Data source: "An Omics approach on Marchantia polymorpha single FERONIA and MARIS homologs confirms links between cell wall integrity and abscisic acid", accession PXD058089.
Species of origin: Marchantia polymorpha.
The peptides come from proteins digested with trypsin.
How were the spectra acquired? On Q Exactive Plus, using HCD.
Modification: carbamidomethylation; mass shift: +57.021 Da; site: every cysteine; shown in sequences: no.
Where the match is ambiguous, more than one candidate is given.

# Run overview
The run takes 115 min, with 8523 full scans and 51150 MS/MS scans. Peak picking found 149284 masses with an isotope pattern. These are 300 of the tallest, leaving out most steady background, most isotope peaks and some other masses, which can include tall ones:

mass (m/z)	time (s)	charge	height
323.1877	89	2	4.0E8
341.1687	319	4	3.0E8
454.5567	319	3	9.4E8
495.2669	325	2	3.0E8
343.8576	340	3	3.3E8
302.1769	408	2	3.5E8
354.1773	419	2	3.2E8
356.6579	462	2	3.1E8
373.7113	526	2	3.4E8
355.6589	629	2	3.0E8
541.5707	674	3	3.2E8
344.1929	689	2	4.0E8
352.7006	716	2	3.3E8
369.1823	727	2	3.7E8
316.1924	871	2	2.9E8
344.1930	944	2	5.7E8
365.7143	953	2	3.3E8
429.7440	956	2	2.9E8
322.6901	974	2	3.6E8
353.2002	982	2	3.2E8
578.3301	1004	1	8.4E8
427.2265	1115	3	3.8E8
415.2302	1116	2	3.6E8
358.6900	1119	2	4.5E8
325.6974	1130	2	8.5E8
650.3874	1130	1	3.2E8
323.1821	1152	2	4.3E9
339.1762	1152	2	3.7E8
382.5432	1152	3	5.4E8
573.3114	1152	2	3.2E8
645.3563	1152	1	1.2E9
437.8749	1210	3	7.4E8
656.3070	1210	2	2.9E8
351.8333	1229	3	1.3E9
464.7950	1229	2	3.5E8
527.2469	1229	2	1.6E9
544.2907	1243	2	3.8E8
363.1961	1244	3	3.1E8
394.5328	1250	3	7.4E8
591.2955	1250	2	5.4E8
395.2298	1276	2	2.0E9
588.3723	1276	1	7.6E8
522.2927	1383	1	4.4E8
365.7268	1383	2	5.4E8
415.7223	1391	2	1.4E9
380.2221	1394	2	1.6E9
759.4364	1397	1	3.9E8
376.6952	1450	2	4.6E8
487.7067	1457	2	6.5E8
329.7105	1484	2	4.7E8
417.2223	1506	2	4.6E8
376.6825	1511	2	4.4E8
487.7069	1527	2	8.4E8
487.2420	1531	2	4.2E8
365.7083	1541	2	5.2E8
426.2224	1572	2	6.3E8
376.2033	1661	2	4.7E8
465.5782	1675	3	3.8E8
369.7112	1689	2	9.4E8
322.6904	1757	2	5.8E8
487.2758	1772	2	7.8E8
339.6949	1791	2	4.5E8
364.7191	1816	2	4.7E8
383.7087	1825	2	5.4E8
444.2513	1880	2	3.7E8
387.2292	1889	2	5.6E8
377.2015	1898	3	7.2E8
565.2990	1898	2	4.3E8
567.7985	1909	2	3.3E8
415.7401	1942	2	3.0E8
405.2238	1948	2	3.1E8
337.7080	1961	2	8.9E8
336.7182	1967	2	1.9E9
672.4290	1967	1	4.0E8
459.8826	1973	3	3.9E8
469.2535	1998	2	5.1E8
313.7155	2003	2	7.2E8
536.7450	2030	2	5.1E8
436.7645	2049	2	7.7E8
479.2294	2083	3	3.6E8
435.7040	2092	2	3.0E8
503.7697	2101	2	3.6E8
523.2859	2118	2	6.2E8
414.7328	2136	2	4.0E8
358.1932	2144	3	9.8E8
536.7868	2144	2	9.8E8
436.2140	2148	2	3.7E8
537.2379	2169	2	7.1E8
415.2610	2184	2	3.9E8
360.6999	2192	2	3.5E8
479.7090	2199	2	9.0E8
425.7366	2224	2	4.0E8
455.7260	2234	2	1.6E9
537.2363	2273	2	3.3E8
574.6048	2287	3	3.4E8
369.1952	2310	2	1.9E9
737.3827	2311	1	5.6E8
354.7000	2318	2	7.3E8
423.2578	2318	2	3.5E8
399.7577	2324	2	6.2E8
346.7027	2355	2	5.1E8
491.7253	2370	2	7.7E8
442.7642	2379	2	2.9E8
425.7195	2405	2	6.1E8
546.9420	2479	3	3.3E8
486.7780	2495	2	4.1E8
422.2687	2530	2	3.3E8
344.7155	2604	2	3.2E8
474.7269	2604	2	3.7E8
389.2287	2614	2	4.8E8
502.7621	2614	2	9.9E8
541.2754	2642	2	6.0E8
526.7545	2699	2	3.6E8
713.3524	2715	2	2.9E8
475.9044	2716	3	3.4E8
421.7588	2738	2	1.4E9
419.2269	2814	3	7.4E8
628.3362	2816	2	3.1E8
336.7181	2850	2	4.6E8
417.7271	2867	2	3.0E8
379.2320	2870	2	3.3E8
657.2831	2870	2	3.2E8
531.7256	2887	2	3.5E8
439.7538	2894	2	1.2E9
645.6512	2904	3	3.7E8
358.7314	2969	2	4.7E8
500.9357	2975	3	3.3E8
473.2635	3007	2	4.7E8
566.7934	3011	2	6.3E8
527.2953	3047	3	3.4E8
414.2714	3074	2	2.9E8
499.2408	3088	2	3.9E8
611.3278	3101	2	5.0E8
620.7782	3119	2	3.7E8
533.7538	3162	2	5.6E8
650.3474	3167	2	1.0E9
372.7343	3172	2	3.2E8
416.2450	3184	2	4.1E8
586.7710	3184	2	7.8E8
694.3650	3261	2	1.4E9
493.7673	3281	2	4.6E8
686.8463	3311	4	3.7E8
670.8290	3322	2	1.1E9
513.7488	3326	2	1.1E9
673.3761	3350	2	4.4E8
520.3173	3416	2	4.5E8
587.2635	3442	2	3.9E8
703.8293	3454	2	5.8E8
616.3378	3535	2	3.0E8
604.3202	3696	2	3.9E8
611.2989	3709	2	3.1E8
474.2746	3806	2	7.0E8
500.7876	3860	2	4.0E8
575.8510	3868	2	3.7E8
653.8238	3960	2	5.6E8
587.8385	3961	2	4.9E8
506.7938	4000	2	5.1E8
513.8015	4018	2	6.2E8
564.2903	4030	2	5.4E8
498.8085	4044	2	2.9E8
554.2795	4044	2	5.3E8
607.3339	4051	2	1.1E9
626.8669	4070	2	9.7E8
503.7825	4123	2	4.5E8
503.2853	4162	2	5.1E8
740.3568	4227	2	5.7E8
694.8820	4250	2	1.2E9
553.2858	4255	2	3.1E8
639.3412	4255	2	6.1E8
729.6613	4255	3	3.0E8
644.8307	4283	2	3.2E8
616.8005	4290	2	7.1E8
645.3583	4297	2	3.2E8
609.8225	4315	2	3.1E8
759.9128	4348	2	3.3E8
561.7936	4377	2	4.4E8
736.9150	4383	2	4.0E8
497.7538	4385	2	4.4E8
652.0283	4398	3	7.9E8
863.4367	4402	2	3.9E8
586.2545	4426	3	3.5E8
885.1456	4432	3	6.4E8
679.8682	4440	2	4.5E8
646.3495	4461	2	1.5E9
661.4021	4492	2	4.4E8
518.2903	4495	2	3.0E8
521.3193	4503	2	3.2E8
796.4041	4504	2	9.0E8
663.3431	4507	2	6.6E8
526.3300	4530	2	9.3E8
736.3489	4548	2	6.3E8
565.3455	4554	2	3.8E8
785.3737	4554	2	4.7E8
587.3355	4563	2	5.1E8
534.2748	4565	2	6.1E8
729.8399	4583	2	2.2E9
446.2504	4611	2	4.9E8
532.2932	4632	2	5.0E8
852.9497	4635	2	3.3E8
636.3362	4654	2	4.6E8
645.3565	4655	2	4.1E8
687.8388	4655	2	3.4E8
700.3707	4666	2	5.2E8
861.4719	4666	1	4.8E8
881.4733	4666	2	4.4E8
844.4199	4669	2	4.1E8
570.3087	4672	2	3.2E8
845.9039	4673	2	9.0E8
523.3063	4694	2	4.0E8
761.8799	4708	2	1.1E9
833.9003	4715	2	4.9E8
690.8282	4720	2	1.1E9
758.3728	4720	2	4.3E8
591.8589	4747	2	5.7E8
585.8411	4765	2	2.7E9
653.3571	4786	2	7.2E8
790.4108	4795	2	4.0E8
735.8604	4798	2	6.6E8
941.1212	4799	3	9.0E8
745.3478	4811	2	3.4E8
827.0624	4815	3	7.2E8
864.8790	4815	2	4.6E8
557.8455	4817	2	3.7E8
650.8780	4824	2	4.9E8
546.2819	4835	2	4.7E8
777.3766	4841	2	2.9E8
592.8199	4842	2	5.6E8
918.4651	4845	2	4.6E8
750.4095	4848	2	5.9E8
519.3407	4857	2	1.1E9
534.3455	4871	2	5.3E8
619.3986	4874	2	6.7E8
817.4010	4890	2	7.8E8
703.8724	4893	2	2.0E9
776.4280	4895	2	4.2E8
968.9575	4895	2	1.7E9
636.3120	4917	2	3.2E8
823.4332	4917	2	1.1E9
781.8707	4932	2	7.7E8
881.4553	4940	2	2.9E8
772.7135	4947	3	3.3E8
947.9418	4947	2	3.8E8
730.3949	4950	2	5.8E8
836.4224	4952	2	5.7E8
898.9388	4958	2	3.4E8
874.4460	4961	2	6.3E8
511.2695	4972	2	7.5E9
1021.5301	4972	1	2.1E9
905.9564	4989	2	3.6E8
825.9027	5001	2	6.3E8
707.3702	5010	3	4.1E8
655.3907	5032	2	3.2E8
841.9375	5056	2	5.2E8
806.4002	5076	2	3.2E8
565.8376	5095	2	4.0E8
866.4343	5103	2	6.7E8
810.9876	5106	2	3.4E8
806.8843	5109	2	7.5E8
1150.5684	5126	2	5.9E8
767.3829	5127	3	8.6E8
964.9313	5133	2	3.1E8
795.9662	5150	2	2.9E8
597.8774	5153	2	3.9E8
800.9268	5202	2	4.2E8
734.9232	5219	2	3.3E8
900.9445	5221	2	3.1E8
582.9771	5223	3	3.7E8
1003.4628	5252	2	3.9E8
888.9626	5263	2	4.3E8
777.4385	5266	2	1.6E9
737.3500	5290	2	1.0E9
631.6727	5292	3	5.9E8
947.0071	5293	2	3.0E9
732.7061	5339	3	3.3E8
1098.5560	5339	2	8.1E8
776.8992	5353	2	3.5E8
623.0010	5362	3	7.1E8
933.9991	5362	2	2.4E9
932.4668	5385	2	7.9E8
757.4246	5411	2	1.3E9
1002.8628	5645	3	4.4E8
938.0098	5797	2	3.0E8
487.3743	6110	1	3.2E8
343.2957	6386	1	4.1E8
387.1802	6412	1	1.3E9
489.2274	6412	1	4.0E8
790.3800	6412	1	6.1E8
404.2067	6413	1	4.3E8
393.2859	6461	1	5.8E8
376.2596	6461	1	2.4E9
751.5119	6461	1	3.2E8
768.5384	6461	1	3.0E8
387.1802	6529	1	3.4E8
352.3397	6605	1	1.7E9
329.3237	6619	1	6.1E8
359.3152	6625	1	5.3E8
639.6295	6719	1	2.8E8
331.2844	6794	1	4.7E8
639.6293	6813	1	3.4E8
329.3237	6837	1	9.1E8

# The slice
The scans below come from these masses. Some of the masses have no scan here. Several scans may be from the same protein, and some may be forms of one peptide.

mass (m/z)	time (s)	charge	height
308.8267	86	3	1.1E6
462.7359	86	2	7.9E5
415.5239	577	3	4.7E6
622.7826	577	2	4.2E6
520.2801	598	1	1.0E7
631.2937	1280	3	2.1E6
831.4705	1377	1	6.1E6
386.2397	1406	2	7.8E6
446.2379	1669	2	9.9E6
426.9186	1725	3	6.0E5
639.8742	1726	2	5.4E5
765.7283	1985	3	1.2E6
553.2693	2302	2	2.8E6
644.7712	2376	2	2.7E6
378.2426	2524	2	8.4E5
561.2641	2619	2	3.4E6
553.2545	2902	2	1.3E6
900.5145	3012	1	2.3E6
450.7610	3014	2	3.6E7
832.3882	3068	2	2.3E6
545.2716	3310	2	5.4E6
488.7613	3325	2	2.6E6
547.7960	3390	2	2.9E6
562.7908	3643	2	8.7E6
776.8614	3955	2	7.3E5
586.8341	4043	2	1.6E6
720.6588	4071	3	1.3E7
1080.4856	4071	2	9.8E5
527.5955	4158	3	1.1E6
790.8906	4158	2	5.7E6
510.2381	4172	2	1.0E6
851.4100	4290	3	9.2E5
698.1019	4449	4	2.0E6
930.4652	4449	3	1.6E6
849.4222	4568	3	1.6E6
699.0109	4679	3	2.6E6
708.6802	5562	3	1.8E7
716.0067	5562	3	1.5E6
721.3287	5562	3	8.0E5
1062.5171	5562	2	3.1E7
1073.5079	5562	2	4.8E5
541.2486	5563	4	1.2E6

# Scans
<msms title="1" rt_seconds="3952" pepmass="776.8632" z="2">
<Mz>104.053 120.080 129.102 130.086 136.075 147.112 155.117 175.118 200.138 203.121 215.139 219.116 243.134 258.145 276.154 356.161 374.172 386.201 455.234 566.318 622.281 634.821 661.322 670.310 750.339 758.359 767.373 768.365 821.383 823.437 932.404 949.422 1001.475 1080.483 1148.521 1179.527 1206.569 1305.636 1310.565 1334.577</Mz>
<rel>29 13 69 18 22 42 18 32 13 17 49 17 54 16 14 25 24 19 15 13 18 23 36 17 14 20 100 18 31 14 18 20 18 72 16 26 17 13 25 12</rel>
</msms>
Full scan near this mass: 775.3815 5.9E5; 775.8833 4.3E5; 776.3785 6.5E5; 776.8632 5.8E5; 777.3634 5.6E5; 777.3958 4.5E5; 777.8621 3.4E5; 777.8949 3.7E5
First choice: EIMVMQAQSCDLK (near certain, 99%)
Protein: Small ribosomal subunit protein eS1 (AXG93_4666s1090, A0A176W283)
Ions assigned: 104.053 = Imm-M, 129.102 = y1-H2O, 130.086 = y1-NH3, 147.112 = y1, 215.139 = a2, 243.134 = b2, 356.161 = b3-H2O, 374.172 = b3, 455.234 = b4-H2O, 622.281 = y5, 750.339 = y6, 821.383 = y7, 932.404 = y8-NH3, 949.422 = y8, 1080.483 = y9, 1179.527 = y10, 1310.565 = y11

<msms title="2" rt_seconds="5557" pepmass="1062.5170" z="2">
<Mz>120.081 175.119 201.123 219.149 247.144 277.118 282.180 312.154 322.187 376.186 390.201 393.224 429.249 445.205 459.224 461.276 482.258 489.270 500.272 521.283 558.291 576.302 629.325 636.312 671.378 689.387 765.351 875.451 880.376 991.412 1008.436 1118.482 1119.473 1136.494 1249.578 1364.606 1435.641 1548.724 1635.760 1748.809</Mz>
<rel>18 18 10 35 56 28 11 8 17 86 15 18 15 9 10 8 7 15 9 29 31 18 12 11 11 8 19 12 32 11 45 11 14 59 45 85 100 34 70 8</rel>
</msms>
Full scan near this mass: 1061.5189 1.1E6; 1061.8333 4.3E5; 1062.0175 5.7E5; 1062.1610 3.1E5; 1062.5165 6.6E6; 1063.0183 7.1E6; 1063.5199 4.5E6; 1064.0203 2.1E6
First choice: VFEISLADLQQDEDQAFR (near certain, 99%)
Protein: Small ribosomal subunit protein eS1 (AXG93_4666s1090, A0A176W283)
Ions assigned: 120.081 = Imm-F, 175.119 = y1, 201.123 = IS internal, 219.149 = a2, 247.144 = b2, 277.118 = FE internal, 322.187 = y2, 376.186 = b3, 390.201 = FEI internal, 393.224 = y3, 461.276 = a4, 489.270 = b4, 521.283 = y4, 558.291 = b5-H2O, 576.302 = b5, 636.312 = y5, 671.378 = b6-H2O, 689.387 = b6, 765.351 = y6, 875.451 = b8, 880.376 = y7, 991.412 = y8-NH3, 1008.436 = y8, 1118.482 = y9-H2O, 1119.473 = y9-NH3, 1136.494 = y9, 1249.578 = y10, 1364.606 = y11, 1435.641 = y12, 1548.724 = y13, 1635.760 = y14

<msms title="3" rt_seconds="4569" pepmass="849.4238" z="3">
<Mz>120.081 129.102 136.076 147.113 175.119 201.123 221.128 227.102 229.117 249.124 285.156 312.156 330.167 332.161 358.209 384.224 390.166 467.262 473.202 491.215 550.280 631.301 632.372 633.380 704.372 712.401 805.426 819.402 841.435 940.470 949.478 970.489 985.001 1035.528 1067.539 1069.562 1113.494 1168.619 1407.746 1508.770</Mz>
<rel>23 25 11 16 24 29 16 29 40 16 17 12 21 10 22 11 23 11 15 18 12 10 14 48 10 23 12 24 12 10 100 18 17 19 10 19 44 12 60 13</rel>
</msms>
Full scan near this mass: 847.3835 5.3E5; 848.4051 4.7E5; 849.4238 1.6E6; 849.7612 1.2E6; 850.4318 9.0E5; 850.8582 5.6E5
First choice: VETFTAPEYTPAAVVEEPEKPNK (near certain, 99%)
Protein: Uncharacterized protein (AXG93_4085s1100, A0A176WHX6)
Ions assigned: 120.081 = Imm-F, 129.102 = y1-H2O, 136.076 = Imm-Y, 147.113 = y1, 201.123 = a2, 221.128 = TF-CO internal, 227.102 = PE internal, 229.117 = b2, 249.124 = TF internal, 312.156 = b3-H2O, 330.167 = b3, 358.209 = y3, 390.166 = PEY internal, 491.215 = PEYT internal, 631.301 = b6-H2O, 704.372 = y13^2, 712.401 = y6, 841.435 = y7, 940.470 = y17-H2O^2, 949.478 = y17^2, 970.489 = y8, 985.001 = y18^2, 1035.528 = y19^2, 1069.562 = y9, 1168.619 = y10, 1407.746 = y13, 1508.770 = y14

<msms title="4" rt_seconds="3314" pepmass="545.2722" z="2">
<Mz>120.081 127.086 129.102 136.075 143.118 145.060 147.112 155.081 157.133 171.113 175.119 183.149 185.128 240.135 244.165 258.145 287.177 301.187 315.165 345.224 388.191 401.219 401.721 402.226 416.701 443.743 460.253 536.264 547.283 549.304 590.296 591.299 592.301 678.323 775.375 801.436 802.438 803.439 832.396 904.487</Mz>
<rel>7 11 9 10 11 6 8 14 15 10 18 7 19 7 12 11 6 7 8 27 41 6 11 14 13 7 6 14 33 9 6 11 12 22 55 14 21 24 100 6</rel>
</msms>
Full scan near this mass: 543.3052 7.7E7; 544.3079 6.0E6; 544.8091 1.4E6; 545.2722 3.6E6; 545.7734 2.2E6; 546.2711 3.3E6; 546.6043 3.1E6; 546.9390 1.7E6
First choice: SGIGPMSDGLR (near certain, 99%)
Protein: PUM-HD domain-containing protein (Mp_7g16700, A0AAF6C0G2)
Ions assigned: 127.086 = GP-CO internal, 143.118 = GI-CO internal, 145.060 = b2, 155.081 = GP internal, 171.113 = GI internal, 175.119 = y1, 240.135 = b3-H2O, 258.145 = b3, 315.165 = b4, 345.224 = y3, 388.191 = y7^2, 416.701 = y8^2, 460.253 = y4, 536.264 = precursor-H2O^2, 547.283 = y5, 678.323 = y6, 775.375 = y7, 832.396 = y8

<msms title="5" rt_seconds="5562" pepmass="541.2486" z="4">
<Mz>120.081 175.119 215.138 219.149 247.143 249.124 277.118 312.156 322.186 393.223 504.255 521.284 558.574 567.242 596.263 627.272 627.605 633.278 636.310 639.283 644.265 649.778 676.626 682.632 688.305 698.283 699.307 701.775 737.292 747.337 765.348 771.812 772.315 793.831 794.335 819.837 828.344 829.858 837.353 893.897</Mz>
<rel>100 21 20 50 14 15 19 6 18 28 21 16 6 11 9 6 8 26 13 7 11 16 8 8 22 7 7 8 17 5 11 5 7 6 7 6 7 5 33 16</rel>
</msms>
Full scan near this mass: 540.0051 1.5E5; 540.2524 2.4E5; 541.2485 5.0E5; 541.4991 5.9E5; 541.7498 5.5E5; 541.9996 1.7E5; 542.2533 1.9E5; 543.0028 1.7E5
Relative to scan 2, this peptide measures about 37.95 Da heavier. Recurring here: that scan's b2, y1, y2, y3, y4, y5 and y6.
First choice: VFEISLADLQQDEDQAFR with a calcium ion in place of two protons (+37.947 Da) (unlocalised) (very likely, 90%)
Protein: Small ribosomal subunit protein eS1 (AXG93_4666s1090, A0A176W283)
Ions assigned: 120.081 = Imm-F, 175.119 = y1, 219.149 = a2, 247.143 = b2, 249.124 = FE-CO internal, 277.118 = FE internal, 322.186 = y2, 393.223 = y3, 504.255 = y4-NH3, 521.284 = y4, 636.310 = y5, 644.265 = y10^2, 701.775 = y11^2, 737.292 = y12^2, 747.337 = y6-H2O, 765.348 = y6, 793.831 = y13^2, 794.335 = y13^2 M+1, 828.344 = y14-H2O^2, 837.353 = y14^2, 893.897 = y15^2

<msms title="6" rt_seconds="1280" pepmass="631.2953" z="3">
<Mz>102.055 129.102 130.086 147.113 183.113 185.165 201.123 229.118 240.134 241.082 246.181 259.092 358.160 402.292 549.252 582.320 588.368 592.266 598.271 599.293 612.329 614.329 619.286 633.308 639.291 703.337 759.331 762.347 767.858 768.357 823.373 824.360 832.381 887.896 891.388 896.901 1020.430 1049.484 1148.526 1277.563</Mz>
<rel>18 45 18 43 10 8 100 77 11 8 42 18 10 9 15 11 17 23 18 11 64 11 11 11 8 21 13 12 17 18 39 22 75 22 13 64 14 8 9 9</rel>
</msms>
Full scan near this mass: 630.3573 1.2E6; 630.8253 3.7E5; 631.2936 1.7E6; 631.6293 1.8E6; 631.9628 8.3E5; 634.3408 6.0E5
First choice: VEEEKEKEEEEEEVK (near certain, 99%)
Protein: Uncharacterized protein (AXG93_4085s1100, A0A176WHX6)
Ions assigned: 102.055 = Imm-E, 129.102 = y1-H2O, 130.086 = y1-NH3, 147.113 = y1, 201.123 = a2, 229.118 = b2, 241.082 = EE-H2O internal, 246.181 = y2, 259.092 = EE internal, 358.160 = b3, 598.271 = b5-NH3, 633.308 = y5, 639.291 = y10^2, 703.337 = y11^2, 759.331 = b12^2, 762.347 = y6, 767.858 = y12^2, 768.357 = y12^2 M+1, 823.373 = y13-H2O^2, 832.381 = y13^2, 887.896 = y14-H2O^2, 891.388 = y7, 896.901 = y14^2, 1020.430 = y8, 1148.526 = y9, 1277.563 = y10

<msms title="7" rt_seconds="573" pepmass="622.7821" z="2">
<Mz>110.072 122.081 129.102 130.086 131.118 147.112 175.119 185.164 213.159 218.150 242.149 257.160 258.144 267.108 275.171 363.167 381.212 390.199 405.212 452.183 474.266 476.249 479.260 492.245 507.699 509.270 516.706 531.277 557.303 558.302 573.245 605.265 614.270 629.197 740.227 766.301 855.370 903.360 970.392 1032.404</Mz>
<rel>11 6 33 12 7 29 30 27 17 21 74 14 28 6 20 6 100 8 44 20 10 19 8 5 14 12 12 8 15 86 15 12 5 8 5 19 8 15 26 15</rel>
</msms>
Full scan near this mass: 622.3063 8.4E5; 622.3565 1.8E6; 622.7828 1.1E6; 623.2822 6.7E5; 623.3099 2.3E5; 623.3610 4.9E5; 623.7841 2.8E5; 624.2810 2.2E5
First choice: VLEHCTDDQK (near certain, 99%)
Protein: PUM-HD domain-containing protein (Mp_7g16700, A0AAF6C0G2)
Ions assigned: 110.072 = Imm-H, 129.102 = y1-H2O, 130.086 = y1-NH3, 147.112 = y1, 185.164 = a2, 213.159 = b2, 257.160 = y2-H2O, 258.144 = y2-NH3, 275.171 = y2, 390.199 = y3, 452.183 = y7^2, 479.260 = b4, 507.699 = y8-H2O^2, 516.706 = y8^2, 573.245 = y9^2, 614.270 = precursor-NH3^2, 766.301 = y6, 855.370 = b7, 903.360 = y7, 970.392 = b8, 1032.404 = y8

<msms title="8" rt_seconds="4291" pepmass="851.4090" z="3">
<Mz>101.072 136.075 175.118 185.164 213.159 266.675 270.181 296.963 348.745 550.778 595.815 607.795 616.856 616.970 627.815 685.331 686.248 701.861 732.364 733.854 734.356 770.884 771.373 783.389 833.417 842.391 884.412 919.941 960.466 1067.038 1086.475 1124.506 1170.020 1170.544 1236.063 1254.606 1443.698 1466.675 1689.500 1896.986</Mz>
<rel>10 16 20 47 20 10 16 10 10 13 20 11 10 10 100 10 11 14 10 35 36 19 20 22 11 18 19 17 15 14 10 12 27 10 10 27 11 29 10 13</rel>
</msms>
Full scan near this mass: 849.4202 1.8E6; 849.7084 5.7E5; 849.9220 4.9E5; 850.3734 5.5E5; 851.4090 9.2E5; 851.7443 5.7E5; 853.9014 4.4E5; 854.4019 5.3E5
First choice: VLGAENEASDVPDPGHM(+15.99)SEAQILR at M+1 (very likely, 85%)
Protein: Fe2OG dioxygenase domain-containing protein (Mp_3g00190, A0AAF6AVT3)
Ions assigned: 101.072 = Imm-Q, 175.118 = y1, 185.164 = a2, 213.159 = b2, 270.181 = b3, 550.778 = y9^2, 595.815 = y11-CH4SO^2, 627.815 = y11^2, 685.331 = y12^2, 733.854 = y13^2, 734.356 = y13^2 M+1, 783.389 = y14^2, 884.412 = y16^2, 919.941 = y17^2, 1170.020 = y22^2

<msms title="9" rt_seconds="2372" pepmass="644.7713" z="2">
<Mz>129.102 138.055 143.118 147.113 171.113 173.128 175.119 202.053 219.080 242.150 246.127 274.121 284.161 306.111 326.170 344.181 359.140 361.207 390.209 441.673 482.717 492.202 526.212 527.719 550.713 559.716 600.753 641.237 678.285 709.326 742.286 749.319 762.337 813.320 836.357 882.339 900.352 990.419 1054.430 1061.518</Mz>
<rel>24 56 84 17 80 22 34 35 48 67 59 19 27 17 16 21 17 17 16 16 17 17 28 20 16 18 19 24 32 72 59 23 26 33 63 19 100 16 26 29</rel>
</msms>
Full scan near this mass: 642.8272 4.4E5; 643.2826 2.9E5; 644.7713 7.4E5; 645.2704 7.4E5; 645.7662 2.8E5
First choice: none found

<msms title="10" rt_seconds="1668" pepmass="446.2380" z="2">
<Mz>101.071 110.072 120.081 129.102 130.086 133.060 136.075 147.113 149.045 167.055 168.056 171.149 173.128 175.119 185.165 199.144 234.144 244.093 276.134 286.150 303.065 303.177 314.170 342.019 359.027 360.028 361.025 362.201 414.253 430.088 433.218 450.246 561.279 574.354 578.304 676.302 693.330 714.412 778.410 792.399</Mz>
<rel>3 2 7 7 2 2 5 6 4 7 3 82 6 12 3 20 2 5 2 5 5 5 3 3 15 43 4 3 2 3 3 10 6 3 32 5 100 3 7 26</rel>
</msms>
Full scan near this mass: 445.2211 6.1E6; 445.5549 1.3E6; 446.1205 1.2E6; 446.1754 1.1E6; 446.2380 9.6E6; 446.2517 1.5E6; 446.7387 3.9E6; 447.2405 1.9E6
First choice: VVDQFQR (near certain, 99%)
Protein: Uncharacterized protein (AXG93_4085s1100, A0A176WHX6)
Ions assigned: 101.071 = Imm-Q, 120.081 = Imm-F, 171.149 = a2, 175.119 = y1, 199.144 = b2, 244.093 = DQ internal, 276.134 = QF internal, 286.150 = y2-NH3, 303.177 = y2, 314.170 = b3, 433.218 = y3-NH3, 450.246 = y3, 561.279 = y4-NH3, 578.304 = y4, 676.302 = y5-NH3, 693.330 = y5, 792.399 = y6

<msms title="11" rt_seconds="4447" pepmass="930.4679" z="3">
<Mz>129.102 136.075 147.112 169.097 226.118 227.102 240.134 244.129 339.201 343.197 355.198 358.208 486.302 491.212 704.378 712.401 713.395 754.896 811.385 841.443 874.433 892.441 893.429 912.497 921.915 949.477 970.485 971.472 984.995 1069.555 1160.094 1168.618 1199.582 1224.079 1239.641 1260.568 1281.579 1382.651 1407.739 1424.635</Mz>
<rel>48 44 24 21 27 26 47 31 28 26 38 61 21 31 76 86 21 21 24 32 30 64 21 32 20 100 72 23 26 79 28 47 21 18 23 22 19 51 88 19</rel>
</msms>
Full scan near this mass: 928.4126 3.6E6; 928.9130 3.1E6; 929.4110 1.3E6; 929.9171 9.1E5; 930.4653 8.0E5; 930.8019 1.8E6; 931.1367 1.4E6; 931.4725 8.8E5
Relative to scan 3, the neutral mass is about 243.13 Da heavier. Shared peaks include that scan's y7, y8, y9, y10, y13, y13^2, y17^2 and y18^2.
First choice: DKVETFTAPEYTPAAVVEEPEKPNK (near certain, 99%)
Protein: Uncharacterized protein (AXG93_4085s1100, A0A176WHX6)
Ions assigned: 129.102 = y1-H2O, 136.075 = Imm-Y, 147.112 = y1, 169.097 = AP internal, 226.118 = b2-H2O, 227.102 = b2-NH3, 240.134 = PAA internal, 244.129 = b2, 339.201 = PAAV internal, 343.197 = b3, 355.198 = PEK internal, 358.208 = y3, 486.302 = y4, 491.212 = PEYT internal, 704.378 = y13^2, 712.401 = y6, 754.896 = y14^2, 811.385 = b15^2, 841.443 = y7, 874.433 = b8-H2O, 892.441 = b8, 949.477 = y17^2, 970.485 = y8, 971.472 = b9-H2O, 984.995 = y18^2, 1069.555 = y9, 1168.618 = y10, 1224.079 = y22^2, 1239.641 = y11, 1281.579 = b11, 1382.651 = b12, 1407.739 = y13

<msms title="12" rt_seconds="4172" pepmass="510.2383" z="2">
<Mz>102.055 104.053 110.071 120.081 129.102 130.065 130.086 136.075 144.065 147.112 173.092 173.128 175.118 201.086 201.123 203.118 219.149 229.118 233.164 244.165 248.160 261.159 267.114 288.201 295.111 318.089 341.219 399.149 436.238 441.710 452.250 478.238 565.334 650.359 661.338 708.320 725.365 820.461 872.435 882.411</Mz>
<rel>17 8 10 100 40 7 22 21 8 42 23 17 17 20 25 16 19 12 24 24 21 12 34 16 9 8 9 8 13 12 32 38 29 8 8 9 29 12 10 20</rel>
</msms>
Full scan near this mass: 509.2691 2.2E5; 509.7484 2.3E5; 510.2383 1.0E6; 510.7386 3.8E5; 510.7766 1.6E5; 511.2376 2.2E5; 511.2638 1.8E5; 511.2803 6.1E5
First choice: M(+15.99)FCIGFTK (near certain, 99%)
Protein: Small ribosomal subunit protein eS1 (AXG93_4666s1090, A0A176W283)
Ions assigned: 104.053 = Imm-M, 120.081 = Imm-F, 129.102 = y1-H2O, 130.086 = y1-NH3, 147.112 = y1, 248.160 = y2, 267.114 = a2, 295.111 = b2, 452.250 = y4, 478.238 = precursor-CH4SO^2, 565.334 = y5, 708.320 = b6-CH4SO, 725.365 = y6, 872.435 = y7

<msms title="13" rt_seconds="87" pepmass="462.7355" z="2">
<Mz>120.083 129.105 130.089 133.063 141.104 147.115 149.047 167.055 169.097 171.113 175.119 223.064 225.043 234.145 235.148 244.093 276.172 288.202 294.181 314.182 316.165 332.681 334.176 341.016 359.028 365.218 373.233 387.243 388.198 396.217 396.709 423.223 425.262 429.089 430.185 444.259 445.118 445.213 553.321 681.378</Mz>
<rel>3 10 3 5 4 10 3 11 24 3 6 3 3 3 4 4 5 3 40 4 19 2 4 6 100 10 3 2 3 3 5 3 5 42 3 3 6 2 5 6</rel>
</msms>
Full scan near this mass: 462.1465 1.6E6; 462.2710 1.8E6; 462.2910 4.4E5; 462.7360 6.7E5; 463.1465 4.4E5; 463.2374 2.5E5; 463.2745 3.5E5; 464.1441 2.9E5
First choice: DQQQHLR (very likely, 90%)
Protein: PUM-HD domain-containing protein (Mp_7g16700, A0AAF6C0G2)
Ions assigned: 175.119 = y1, 244.093 = b2, 288.202 = y2, 332.681 = y5-NH3^2, 396.709 = y6-NH3^2, 425.262 = y3, 553.321 = y4, 681.378 = y5

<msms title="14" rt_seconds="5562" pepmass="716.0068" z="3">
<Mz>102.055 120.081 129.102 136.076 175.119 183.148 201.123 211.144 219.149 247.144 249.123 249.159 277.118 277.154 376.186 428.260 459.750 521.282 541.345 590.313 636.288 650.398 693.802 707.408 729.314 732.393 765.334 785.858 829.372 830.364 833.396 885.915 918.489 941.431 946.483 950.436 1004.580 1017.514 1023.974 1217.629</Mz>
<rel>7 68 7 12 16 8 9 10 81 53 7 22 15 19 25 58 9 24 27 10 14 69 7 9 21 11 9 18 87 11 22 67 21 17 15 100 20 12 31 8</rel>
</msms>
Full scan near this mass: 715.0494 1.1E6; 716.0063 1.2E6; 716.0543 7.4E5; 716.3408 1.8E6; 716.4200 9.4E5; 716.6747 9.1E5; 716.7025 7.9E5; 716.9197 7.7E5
Compared with scan 2, the neutral mass is about 21.98 Da heavier. Shared peaks include that scan's b2, b3, y1 and y4.
First choice: VFEISLADLQQDEDQAFR, carrying a sodium ion in place of a proton (+21.982 Da) at an undetermined site (very likely, 90%)
Protein: Small ribosomal subunit protein eS1 (AXG93_4666s1090, A0A176W283)
Ions assigned: 102.055 = Imm-E, 120.081 = Imm-F, 175.119 = y1, 201.123 = IS internal, 219.149 = a2, 247.144 = b2, 249.123 = FE-CO internal, 277.118 = FE internal, 376.186 = b3, 521.282 = y4, 693.802 = y11^2, 729.314 = y12^2, 785.858 = y13^2, 829.372 = y14^2, 885.915 = y15^2, 941.431 = y16-H2O^2, 950.436 = y16^2, 1023.974 = y17^2

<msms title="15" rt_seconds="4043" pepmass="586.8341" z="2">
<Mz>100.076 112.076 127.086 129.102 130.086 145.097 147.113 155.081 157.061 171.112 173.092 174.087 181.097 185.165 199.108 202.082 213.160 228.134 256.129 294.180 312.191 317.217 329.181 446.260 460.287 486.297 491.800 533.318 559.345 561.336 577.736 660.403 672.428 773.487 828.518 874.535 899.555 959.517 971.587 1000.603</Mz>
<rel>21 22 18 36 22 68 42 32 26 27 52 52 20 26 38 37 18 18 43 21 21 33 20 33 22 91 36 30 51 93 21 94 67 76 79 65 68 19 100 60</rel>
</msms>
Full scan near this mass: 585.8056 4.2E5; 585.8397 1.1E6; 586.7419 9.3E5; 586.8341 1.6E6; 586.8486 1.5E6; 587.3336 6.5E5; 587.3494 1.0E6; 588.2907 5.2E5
First choice: NSPTLVTALTR (near certain, 99%)
Protein: Uncharacterized protein (AXG93_4085s1100, A0A176WHX6)
Ions assigned: 174.087 = a2, 202.082 = b2, 294.180 = PTL-H2O internal, 312.191 = PTL internal, 460.287 = y4, 486.297 = y9^2, 561.336 = y5, 660.403 = y6, 773.487 = y7, 874.535 = y8, 971.587 = y9

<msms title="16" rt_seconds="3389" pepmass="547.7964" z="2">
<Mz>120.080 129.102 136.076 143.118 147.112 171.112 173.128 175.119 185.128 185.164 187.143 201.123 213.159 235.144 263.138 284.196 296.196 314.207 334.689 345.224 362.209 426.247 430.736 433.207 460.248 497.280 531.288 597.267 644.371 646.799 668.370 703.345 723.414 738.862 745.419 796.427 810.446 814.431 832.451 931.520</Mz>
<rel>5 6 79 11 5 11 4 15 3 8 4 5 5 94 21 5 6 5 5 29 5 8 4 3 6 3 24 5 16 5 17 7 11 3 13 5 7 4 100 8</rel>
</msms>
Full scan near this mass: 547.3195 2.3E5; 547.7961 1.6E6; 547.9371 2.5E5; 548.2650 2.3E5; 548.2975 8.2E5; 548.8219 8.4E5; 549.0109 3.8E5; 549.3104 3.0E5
First choice: YVSTIADGLR (near certain, 99%)
Protein: Serine racemase (AXG93_138s1230, A0A176VNF8)
Ions assigned: 136.076 = Imm-Y, 143.118 = GL-CO internal, 171.112 = GL internal, 175.119 = y1, 185.128 = IA internal, 235.144 = a2, 263.138 = b2, 345.224 = y3, 433.207 = b4-H2O, 460.248 = y4, 531.288 = y5, 644.371 = y6, 745.419 = y7, 832.451 = y8, 931.520 = y9

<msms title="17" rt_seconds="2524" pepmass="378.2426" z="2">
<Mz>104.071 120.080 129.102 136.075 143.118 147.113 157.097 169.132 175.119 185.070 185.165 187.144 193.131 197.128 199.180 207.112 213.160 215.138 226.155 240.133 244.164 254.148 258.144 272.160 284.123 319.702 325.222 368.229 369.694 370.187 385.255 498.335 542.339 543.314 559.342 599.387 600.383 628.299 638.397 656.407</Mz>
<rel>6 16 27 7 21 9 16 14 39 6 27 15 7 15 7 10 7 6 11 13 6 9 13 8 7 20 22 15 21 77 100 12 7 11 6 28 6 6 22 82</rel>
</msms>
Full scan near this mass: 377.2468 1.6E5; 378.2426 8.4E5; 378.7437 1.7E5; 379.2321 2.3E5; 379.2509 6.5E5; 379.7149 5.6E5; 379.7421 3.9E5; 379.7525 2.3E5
First choice: VGTIPLR (near certain, 99%)
Protein: Small ribosomal subunit protein eS1 (AXG93_4666s1090, A0A176W283)
Ions assigned: 129.102 = a2, 157.097 = b2, 175.119 = y1, 187.144 = TI-CO internal, 197.128 = TI-H2O internal, 215.138 = TI internal, 240.133 = b3-H2O, 254.148 = GTI-H2O internal, 258.144 = b3, 272.160 = GTI internal, 319.702 = y6-H2O^2, 368.229 = y3-NH3, 385.255 = y3, 498.335 = y4, 599.387 = y5, 638.397 = y6-H2O, 656.407 = y6

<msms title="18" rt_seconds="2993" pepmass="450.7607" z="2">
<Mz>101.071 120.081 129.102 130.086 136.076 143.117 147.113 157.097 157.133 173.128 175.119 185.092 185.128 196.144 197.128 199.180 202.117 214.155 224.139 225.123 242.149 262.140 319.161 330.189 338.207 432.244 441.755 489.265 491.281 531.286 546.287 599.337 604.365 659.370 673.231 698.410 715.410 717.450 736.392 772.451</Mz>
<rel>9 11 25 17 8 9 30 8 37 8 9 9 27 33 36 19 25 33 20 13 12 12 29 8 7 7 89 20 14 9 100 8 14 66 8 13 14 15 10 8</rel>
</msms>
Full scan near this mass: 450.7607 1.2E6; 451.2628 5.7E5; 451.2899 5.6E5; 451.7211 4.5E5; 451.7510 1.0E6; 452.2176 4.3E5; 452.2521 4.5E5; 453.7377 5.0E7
First choice: QLLGGIGDK (near certain, 99%)
Protein: PUM-HD domain-containing protein (Mp_7g16700, A0AAF6C0G2)
Ions assigned: 101.071 = a1, 129.102 = y1-H2O, 130.086 = y1-NH3, 147.113 = y1, 214.155 = a2, 224.139 = b2-H2O, 225.123 = b2-NH3, 242.149 = b2, 262.140 = y2, 319.161 = y3, 330.189 = y7^2, 338.207 = b3-NH3, 432.244 = y4, 441.755 = precursor-H2O^2, 489.265 = y5, 546.287 = y6, 659.370 = y7, 736.392 = b8-H2O, 772.451 = y8

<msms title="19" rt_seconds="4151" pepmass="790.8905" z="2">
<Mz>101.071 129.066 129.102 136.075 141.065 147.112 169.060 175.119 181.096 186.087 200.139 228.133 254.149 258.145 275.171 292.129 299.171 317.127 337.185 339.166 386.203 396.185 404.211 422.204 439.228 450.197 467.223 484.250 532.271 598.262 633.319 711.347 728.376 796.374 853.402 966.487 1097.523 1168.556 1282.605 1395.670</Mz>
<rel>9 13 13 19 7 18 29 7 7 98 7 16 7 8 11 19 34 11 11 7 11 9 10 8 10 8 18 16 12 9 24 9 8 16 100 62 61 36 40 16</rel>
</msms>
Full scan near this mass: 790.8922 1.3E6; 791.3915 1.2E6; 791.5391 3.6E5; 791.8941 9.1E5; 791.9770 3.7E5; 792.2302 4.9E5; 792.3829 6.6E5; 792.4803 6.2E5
First choice: GQLNAMLGYTQEQK (near certain, 99%)
Protein: PUM-HD domain-containing protein (Mp_7g16700, A0AAF6C0G2)
Ions assigned: 101.071 = Imm-Q, 129.102 = y1-H2O, 136.075 = Imm-Y, 147.112 = y1, 169.060 = b2-NH3, 186.087 = b2, 200.139 = LN-CO internal, 228.133 = LN internal, 258.145 = y2-NH3, 275.171 = y2, 299.171 = b3, 317.127 = NAM internal, 386.203 = y3-H2O, 396.185 = b4-NH3, 404.211 = y3, 450.197 = GYTQ internal, 467.223 = b5-NH3, 484.250 = b5, 532.271 = y4, 598.262 = b6-NH3, 633.319 = y5, 711.347 = b7-NH3, 728.376 = b7, 796.374 = y6, 853.402 = y7, 966.487 = y8, 1097.523 = y9, 1168.556 = y10, 1282.605 = y11

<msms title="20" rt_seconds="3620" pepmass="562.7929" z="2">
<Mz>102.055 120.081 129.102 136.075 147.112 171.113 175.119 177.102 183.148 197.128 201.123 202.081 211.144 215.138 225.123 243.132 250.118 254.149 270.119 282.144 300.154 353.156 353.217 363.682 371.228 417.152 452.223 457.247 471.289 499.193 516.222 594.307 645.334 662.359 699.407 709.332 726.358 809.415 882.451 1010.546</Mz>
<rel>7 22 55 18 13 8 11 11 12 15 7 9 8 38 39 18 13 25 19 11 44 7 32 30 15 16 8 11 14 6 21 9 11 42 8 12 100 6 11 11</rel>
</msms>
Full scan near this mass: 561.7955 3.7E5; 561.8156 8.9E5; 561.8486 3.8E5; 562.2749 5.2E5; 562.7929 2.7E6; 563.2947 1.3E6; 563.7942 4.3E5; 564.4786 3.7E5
First choice: none found

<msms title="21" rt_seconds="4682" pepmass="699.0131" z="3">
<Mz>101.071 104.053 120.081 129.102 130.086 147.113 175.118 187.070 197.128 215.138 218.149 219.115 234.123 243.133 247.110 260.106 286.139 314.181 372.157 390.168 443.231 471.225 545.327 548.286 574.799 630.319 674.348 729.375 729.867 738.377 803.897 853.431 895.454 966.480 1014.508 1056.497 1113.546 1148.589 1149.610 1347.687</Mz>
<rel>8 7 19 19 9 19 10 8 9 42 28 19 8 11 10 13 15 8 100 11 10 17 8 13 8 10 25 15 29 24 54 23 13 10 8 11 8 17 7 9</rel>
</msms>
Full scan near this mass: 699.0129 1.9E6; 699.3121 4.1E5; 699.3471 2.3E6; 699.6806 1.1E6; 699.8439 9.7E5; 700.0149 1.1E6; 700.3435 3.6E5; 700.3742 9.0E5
First choice: EIM(+15.99)VMQAQSCDLKDLVAK (near certain, 99%)
Protein: Small ribosomal subunit protein eS1 (AXG93_4666s1090, A0A176W283)
Ions assigned: 101.071 = Imm-Q, 104.053 = Imm-M, 129.102 = y1-H2O, 130.086 = y1-NH3, 147.113 = y1, 215.138 = a2, 218.149 = y2, 219.115 = M(+15.99)V-CO internal, 243.133 = b2, 247.110 = M(+15.99)V internal, 260.106 = MQ internal, 372.157 = b3-H2O, 390.168 = b3, 471.225 = b4-H2O, 545.327 = y5, 574.799 = y10^2, 630.319 = y11-NH3^2, 674.348 = y12^2, 729.375 = y13-H2O^2, 729.867 = y13-NH3^2, 738.377 = y13^2, 803.897 = y14^2, 853.431 = y15^2, 1148.589 = y10, 1347.687 = y12

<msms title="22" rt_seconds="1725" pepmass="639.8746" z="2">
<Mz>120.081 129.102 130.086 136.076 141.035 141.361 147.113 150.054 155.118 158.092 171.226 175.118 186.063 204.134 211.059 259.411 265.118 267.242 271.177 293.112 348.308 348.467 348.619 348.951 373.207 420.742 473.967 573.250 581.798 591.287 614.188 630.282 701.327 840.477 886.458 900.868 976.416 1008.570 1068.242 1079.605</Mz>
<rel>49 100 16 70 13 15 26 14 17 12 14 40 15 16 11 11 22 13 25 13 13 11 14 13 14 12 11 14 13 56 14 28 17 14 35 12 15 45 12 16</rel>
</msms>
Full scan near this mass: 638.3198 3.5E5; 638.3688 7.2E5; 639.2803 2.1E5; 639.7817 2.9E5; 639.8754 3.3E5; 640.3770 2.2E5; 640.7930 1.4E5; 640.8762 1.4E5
First choice: KAAPAPVVATPEK (very likely, 90%)
Protein: Uncharacterized protein (AXG93_4085s1100, A0A176WHX6)
Ions assigned: 129.102 = y1-H2O, 130.086 = y1-NH3, 147.113 = y1, 271.177 = b3, 373.207 = y3, 420.742 = y8^2, 840.477 = y8, 1008.570 = y10, 1079.605 = y11

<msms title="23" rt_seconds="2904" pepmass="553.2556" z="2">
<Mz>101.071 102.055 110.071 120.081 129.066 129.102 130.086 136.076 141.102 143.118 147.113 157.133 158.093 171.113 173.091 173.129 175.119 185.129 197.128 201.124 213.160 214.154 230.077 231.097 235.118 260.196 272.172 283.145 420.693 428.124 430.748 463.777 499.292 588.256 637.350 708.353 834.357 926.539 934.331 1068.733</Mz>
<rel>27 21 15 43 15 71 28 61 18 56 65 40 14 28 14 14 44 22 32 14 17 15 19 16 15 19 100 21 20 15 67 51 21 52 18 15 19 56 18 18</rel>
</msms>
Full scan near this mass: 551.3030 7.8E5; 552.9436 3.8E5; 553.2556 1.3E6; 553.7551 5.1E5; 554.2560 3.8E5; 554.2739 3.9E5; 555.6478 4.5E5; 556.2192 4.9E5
First choice: no reliable match

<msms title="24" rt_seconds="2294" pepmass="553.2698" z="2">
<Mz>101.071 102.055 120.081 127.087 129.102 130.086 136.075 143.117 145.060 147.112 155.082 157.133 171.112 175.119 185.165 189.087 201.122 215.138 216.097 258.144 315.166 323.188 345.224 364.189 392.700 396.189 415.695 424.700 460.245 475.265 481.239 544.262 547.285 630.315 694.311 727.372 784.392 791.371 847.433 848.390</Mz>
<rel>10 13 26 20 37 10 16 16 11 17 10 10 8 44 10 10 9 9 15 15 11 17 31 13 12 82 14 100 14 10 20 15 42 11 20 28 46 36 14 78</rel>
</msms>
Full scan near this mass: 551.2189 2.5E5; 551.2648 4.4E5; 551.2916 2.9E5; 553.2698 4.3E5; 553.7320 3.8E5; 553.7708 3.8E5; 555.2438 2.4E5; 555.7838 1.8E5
Compared with scan 4, the neutral mass is about 16.00 Da heavier. Recurring here: scan 4's b2, b3, b4, y1, y3, y4 and y5. Moved by the same mass, divided by the ion's charge: that scan's y6 to 694.311, y7 to 791.371, y7^2 to 396.189, y8 to 848.390, y8^2 to 424.700.
First choice: SGIGPM(+15.99)SDGLR (near certain, 99%)
Protein: PUM-HD domain-containing protein (Mp_7g16700, A0AAF6C0G2)
Ions assigned: 127.087 = GP-CO internal, 143.117 = GI-CO internal, 145.060 = b2, 155.082 = GP internal, 171.112 = GI internal, 175.119 = y1, 258.144 = b3, 315.166 = b4, 345.224 = y3, 364.189 = y7-CH4SO^2, 392.700 = y8-CH4SO^2, 396.189 = y7^2, 415.695 = y8-H2O^2, 424.700 = y8^2, 460.245 = y4, 481.239 = y9^2, 544.262 = precursor-H2O^2, 547.285 = y5, 630.315 = y6-CH4SO, 694.311 = y6, 727.372 = y7-CH4SO, 784.392 = y8-CH4SO, 791.371 = y7, 848.390 = y8

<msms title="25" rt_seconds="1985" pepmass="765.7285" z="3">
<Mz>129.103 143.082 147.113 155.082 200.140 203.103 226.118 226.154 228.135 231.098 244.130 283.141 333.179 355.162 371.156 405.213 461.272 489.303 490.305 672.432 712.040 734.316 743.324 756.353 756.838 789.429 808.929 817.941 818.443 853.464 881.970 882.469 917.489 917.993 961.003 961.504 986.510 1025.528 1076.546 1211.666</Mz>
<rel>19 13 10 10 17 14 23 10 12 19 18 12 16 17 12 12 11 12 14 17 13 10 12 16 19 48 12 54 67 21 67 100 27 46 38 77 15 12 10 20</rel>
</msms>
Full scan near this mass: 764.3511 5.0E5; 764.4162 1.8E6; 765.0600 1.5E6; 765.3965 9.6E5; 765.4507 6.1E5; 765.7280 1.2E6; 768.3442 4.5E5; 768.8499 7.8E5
First choice: AATESAGAGPPATPKPVEAEKGEK at M+2 (near certain, 99%)
Protein: Uncharacterized protein (AXG93_4085s1100, A0A176WHX6)
Ions assigned: 129.103 = y1-H2O, 143.082 = b2, 147.113 = y1, 155.082 = GP internal, 203.103 = TE-CO internal, 226.118 = b3-H2O, 226.154 = PK internal, 231.098 = TE internal, 244.130 = b3, 283.141 = GAGP internal, 333.179 = y3, 355.162 = b4-H2O, 461.272 = y4, 789.429 = y15^2, 808.929 = y16-H2O^2, 817.941 = y16^2, 818.443 = y16^2 M+1, 853.464 = y17^2, 881.970 = y18^2, 882.469 = y18^2 M+1, 917.489 = y19^2, 917.993 = y19^2 M+1, 961.003 = y20^2, 961.504 = y20^2 M+1, 986.510 = y9, 1025.528 = y21^2, 1211.666 = y11

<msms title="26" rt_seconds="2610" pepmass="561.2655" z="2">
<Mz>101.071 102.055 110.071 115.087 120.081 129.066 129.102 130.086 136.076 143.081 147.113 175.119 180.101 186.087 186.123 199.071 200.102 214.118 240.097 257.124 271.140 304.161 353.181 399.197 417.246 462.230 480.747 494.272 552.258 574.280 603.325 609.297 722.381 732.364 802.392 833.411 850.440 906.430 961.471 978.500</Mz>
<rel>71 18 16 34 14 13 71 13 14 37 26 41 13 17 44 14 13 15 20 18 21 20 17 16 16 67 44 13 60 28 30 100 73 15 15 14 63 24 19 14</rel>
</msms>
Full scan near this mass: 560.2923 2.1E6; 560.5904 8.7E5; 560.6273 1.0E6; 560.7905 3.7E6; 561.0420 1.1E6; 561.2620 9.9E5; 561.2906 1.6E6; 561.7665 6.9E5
First choice: QSSSEWLER (near certain, 99%)
Protein: PUM-HD domain-containing protein (Mp_7g16700, A0AAF6C0G2)
Ions assigned: 101.071 = a1, 102.055 = Imm-E, 175.119 = y1, 199.071 = b2-NH3, 304.161 = y2, 417.246 = y3, 552.258 = precursor-H2O^2, 603.325 = y4, 732.364 = y5, 906.430 = y7

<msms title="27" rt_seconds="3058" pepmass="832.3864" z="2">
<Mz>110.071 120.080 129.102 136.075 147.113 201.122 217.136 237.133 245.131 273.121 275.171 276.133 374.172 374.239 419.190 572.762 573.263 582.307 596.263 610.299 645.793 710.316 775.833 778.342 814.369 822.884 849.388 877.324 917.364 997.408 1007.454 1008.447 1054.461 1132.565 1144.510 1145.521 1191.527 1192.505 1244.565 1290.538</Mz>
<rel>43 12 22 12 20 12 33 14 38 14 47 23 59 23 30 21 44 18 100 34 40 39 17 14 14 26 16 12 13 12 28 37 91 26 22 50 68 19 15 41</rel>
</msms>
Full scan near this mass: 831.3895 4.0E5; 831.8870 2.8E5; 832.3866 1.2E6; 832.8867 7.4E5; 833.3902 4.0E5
First choice: LMEVHGDYSEEVGAK (near certain, 99%)
Protein: Small ribosomal subunit protein eS1 (AXG93_4666s1090, A0A176W283)
Ions assigned: 110.071 = Imm-H, 129.102 = y1-H2O, 136.075 = Imm-Y, 147.113 = y1, 201.122 = y2-NH3, 217.136 = a2, 237.133 = VH internal, 245.131 = b2, 275.171 = y3, 374.172 = b3, 374.239 = y4, 582.307 = a5, 596.263 = y11^2, 610.299 = b5, 645.793 = y12^2, 710.316 = y13^2, 775.833 = y14^2, 1054.461 = y10, 1191.527 = y11, 1290.538 = b11

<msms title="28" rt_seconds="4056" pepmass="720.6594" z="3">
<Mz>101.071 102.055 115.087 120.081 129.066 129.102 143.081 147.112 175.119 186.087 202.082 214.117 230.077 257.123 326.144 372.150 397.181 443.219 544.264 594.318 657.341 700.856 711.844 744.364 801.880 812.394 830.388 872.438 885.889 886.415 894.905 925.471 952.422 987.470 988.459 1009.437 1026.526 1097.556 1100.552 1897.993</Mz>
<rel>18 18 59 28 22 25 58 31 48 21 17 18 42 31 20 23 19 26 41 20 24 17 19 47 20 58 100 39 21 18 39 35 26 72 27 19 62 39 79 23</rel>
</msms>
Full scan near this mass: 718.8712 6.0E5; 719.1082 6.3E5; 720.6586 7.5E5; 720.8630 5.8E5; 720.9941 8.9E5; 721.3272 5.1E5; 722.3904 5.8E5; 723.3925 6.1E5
First choice: AANDEGDSSNVLDSQLTHMR (near certain, 99%)
Protein: PUM-HD domain-containing protein (Mp_7g16700, A0AAF6C0G2)
Ions assigned: 101.071 = Imm-Q, 102.055 = Imm-E, 115.087 = a2, 143.081 = b2, 175.119 = y1, 186.087 = AN internal, 202.082 = SN internal, 214.117 = NV internal, 230.077 = ND internal, 257.123 = b3, 372.150 = b4, 443.219 = y3, 544.264 = y4, 657.341 = y5, 700.856 = y12^2, 744.364 = y13^2, 801.880 = y14^2, 830.388 = y15^2, 872.438 = y7, 894.905 = y16^2, 952.422 = y17^2, 987.470 = y8, 1009.437 = y18^2, 1100.552 = y9

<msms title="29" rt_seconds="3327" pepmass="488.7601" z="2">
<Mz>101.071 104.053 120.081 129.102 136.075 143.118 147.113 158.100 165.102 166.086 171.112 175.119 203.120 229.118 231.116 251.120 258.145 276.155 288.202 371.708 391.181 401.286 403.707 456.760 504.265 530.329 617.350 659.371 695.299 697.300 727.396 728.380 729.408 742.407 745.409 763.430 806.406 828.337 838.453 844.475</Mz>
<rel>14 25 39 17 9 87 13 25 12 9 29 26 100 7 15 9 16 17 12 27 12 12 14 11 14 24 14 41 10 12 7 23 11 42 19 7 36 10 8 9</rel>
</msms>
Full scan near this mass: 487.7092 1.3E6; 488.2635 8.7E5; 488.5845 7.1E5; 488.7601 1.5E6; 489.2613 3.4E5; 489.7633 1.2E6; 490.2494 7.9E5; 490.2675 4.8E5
First choice: GIM(+15.99)EEILR (near certain, 98%)
Protein: PUM-HD domain-containing protein (Mp_7g16700, A0AAF6C0G2)
Ions assigned: 104.053 = Imm-M, 143.118 = a2, 171.112 = b2, 175.119 = y1, 288.202 = y2, 371.708 = y6-CH4SO^2, 401.286 = y3, 403.707 = y6^2, 456.760 = precursor-CH4SO^2, 530.329 = y4, 659.371 = y5, 742.407 = y6-CH4SO, 806.406 = y6

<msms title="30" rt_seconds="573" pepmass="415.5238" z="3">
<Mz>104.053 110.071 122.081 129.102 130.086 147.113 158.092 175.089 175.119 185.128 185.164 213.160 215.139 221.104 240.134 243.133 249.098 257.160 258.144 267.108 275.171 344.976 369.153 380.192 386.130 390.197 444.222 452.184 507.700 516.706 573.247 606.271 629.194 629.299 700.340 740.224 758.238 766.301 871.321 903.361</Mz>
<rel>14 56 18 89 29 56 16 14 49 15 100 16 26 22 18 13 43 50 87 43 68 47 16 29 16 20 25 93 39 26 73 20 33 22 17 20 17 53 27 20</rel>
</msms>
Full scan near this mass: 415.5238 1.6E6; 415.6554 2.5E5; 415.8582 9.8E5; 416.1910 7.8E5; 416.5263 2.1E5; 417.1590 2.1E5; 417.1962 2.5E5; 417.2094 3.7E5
Same neutral mass as scan 7, in a different charge state and at about the same time. Recurring here: that scan's y1, y2, y3, y6, y7, y7^2, y8^2 and y9^2.
First choice: VLEHCTDDQK (near certain, 99%)
Protein: PUM-HD domain-containing protein (Mp_7g16700, A0AAF6C0G2)
Ions assigned: 110.071 = Imm-H, 129.102 = y1-H2O, 130.086 = y1-NH3, 147.113 = y1, 185.164 = a2, 213.160 = b2, 215.139 = LE-CO internal, 240.134 = b4^2, 243.133 = LE internal, 249.098 = EH-H2O internal, 257.160 = y2-H2O, 258.144 = y2-NH3, 267.108 = EH internal, 275.171 = y2, 380.192 = LEH internal, 390.197 = y3, 452.184 = y7^2, 507.700 = y8-H2O^2, 516.706 = y8^2, 573.247 = y9^2, 606.271 = y5, 766.301 = y6, 903.361 = y7

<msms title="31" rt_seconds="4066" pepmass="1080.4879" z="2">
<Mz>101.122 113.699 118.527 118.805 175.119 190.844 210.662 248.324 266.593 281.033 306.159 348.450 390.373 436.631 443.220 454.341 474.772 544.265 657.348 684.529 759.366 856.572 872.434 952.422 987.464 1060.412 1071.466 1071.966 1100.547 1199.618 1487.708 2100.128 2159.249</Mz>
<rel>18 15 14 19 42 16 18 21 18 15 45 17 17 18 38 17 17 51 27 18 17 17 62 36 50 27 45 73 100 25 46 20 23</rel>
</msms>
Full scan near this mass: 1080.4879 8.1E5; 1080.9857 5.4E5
The same neutral mass as scan 28, in a different charge state and at about the same time. Recurring here: that scan's y1, y3, y4, y5, y7, y8, y9 and y17^2.
First choice: AANDEGDSSNVLDSQLTHMR (near certain, 99%)
Protein: PUM-HD domain-containing protein (Mp_7g16700, A0AAF6C0G2)
Ions assigned: 175.119 = y1, 306.159 = y2, 443.220 = y3, 544.265 = y4, 657.348 = y5, 872.434 = y7, 952.422 = y17^2, 987.464 = y8, 1060.412 = b11, 1071.466 = precursor-H2O^2, 1071.966 = precursor-NH3^2, 1100.547 = y9, 1199.618 = y10, 1487.708 = y13

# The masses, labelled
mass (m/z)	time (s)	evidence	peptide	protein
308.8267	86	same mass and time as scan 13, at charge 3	DQQQHLR	PUM-HD domain-containing protein (A0AAF6C0G2)
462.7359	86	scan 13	DQQQHLR	PUM-HD domain-containing protein (A0AAF6C0G2)
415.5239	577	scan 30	VLEHCTDDQK	PUM-HD domain-containing protein (A0AAF6C0G2)
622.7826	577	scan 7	VLEHCTDDQK	PUM-HD domain-containing protein (A0AAF6C0G2)
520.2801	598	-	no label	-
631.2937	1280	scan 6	VEEEKEKEEEEEEVK	Uncharacterized protein (A0A176WHX6)
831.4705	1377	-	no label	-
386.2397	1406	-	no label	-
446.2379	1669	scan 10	VVDQFQR	Uncharacterized protein (A0A176WHX6)
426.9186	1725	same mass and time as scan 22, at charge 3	KAAPAPVVATPEK	Uncharacterized protein (A0A176WHX6)
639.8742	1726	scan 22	KAAPAPVVATPEK	Uncharacterized protein (A0A176WHX6)
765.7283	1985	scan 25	AATESAGAGPPATPKPVEAEKGEK at M+2	Uncharacterized protein (A0A176WHX6)
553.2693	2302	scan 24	SGIGPM(+15.99)SDGLR	PUM-HD domain-containing protein (A0AAF6C0G2)
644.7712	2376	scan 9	no label	-
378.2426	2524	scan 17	VGTIPLR	Small ribosomal subunit protein eS1 (A0A176W283)
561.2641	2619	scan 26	QSSSEWLER	PUM-HD domain-containing protein (A0AAF6C0G2)
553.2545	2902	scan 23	no label	-
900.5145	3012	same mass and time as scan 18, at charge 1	QLLGGIGDK	PUM-HD domain-containing protein (A0AAF6C0G2)
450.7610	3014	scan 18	QLLGGIGDK	PUM-HD domain-containing protein (A0AAF6C0G2)
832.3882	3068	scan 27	LMEVHGDYSEEVGAK	Small ribosomal subunit protein eS1 (A0A176W283)
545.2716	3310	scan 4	SGIGPMSDGLR	PUM-HD domain-containing protein (A0AAF6C0G2)
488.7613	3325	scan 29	GIM(+15.99)EEILR	PUM-HD domain-containing protein (A0AAF6C0G2)
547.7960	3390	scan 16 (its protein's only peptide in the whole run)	YVSTIADGLR	Serine racemase (A0A176VNF8) (rests on one peptide)
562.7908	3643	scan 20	no label	-
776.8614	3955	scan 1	EIMVMQAQSCDLK	Small ribosomal subunit protein eS1 (A0A176W283)
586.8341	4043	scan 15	NSPTLVTALTR	Uncharacterized protein (A0A176WHX6)
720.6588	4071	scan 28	AANDEGDSSNVLDSQLTHMR	PUM-HD domain-containing protein (A0AAF6C0G2)
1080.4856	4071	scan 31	AANDEGDSSNVLDSQLTHMR	PUM-HD domain-containing protein (A0AAF6C0G2)
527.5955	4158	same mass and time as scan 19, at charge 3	GQLNAMLGYTQEQK	PUM-HD domain-containing protein (A0AAF6C0G2)
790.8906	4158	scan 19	GQLNAMLGYTQEQK	PUM-HD domain-containing protein (A0AAF6C0G2)
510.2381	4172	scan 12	M(+15.99)FCIGFTK	Small ribosomal subunit protein eS1 (A0A176W283)
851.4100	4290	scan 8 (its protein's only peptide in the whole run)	VLGAENEASDVPDPGHM(+15.99)SEAQILR at M+1	Fe2OG dioxygenase domain-containing protein (A0AAF6AVT3) (rests on one peptide)
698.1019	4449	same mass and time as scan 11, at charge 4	DKVETFTAPEYTPAAVVEEPEKPNK	Uncharacterized protein (A0A176WHX6)
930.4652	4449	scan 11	DKVETFTAPEYTPAAVVEEPEKPNK	Uncharacterized protein (A0A176WHX6)
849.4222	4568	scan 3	VETFTAPEYTPAAVVEEPEKPNK	Uncharacterized protein (A0A176WHX6)
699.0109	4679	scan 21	EIM(+15.99)VMQAQSCDLKDLVAK	Small ribosomal subunit protein eS1 (A0A176W283)
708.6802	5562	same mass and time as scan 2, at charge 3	VFEISLADLQQDEDQAFR	Small ribosomal subunit protein eS1 (A0A176W283)
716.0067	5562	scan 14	VFEISLADLQQDEDQAFR, carrying a sodium ion in place of a proton (+21.982 Da) at an undetermined site	Small ribosomal subunit protein eS1 (A0A176W283)
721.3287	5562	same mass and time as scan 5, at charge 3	VFEISLADLQQDEDQAFR + a calcium ion in place of two protons (+37.947 Da) (site open)	Small ribosomal subunit protein eS1 (A0A176W283)
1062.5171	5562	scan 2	VFEISLADLQQDEDQAFR	Small ribosomal subunit protein eS1 (A0A176W283)
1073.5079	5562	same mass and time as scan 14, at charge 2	VFEISLADLQQDEDQAFR with a sodium ion in place of a proton (+21.982 Da); the site is not settled	Small ribosomal subunit protein eS1 (A0A176W283)
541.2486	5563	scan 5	VFEISLADLQQDEDQAFR + a calcium ion in place of two protons (+37.947 Da) (site open)	Small ribosomal subunit protein eS1 (A0A176W283)

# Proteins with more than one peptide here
- Scans 1, 2, 5, 12, 14, 17, 21 and 27: 6 peptides of Small ribosomal subunit protein eS1 (AXG93_4666s1090, A0A176W283). These scans cover residues 65-82, 137-144, 170-187, 228-242 and 376-382 of its 698 residues.
- Scans 3, 6, 10, 11, 15, 22 and 25: 7 peptides of Uncharacterized protein (AXG93_4085s1100, A0A176WHX6). These scans cover residues 2-25, 30-44, 127-137, 290-296, 453-477 and 494-506 of its 631 residues.
- Scans 4, 7, 13, 18, 19, 24, 26, 28, 29, 30 and 31: 8 peptides of PUM-HD domain-containing protein (Mp_7g16700, A0AAF6C0G2). These scans cover residues 17-27, 165-173, 217-225, 269-288, 400-406, 655-668, 952-961 and 964-971 of its 1127 residues.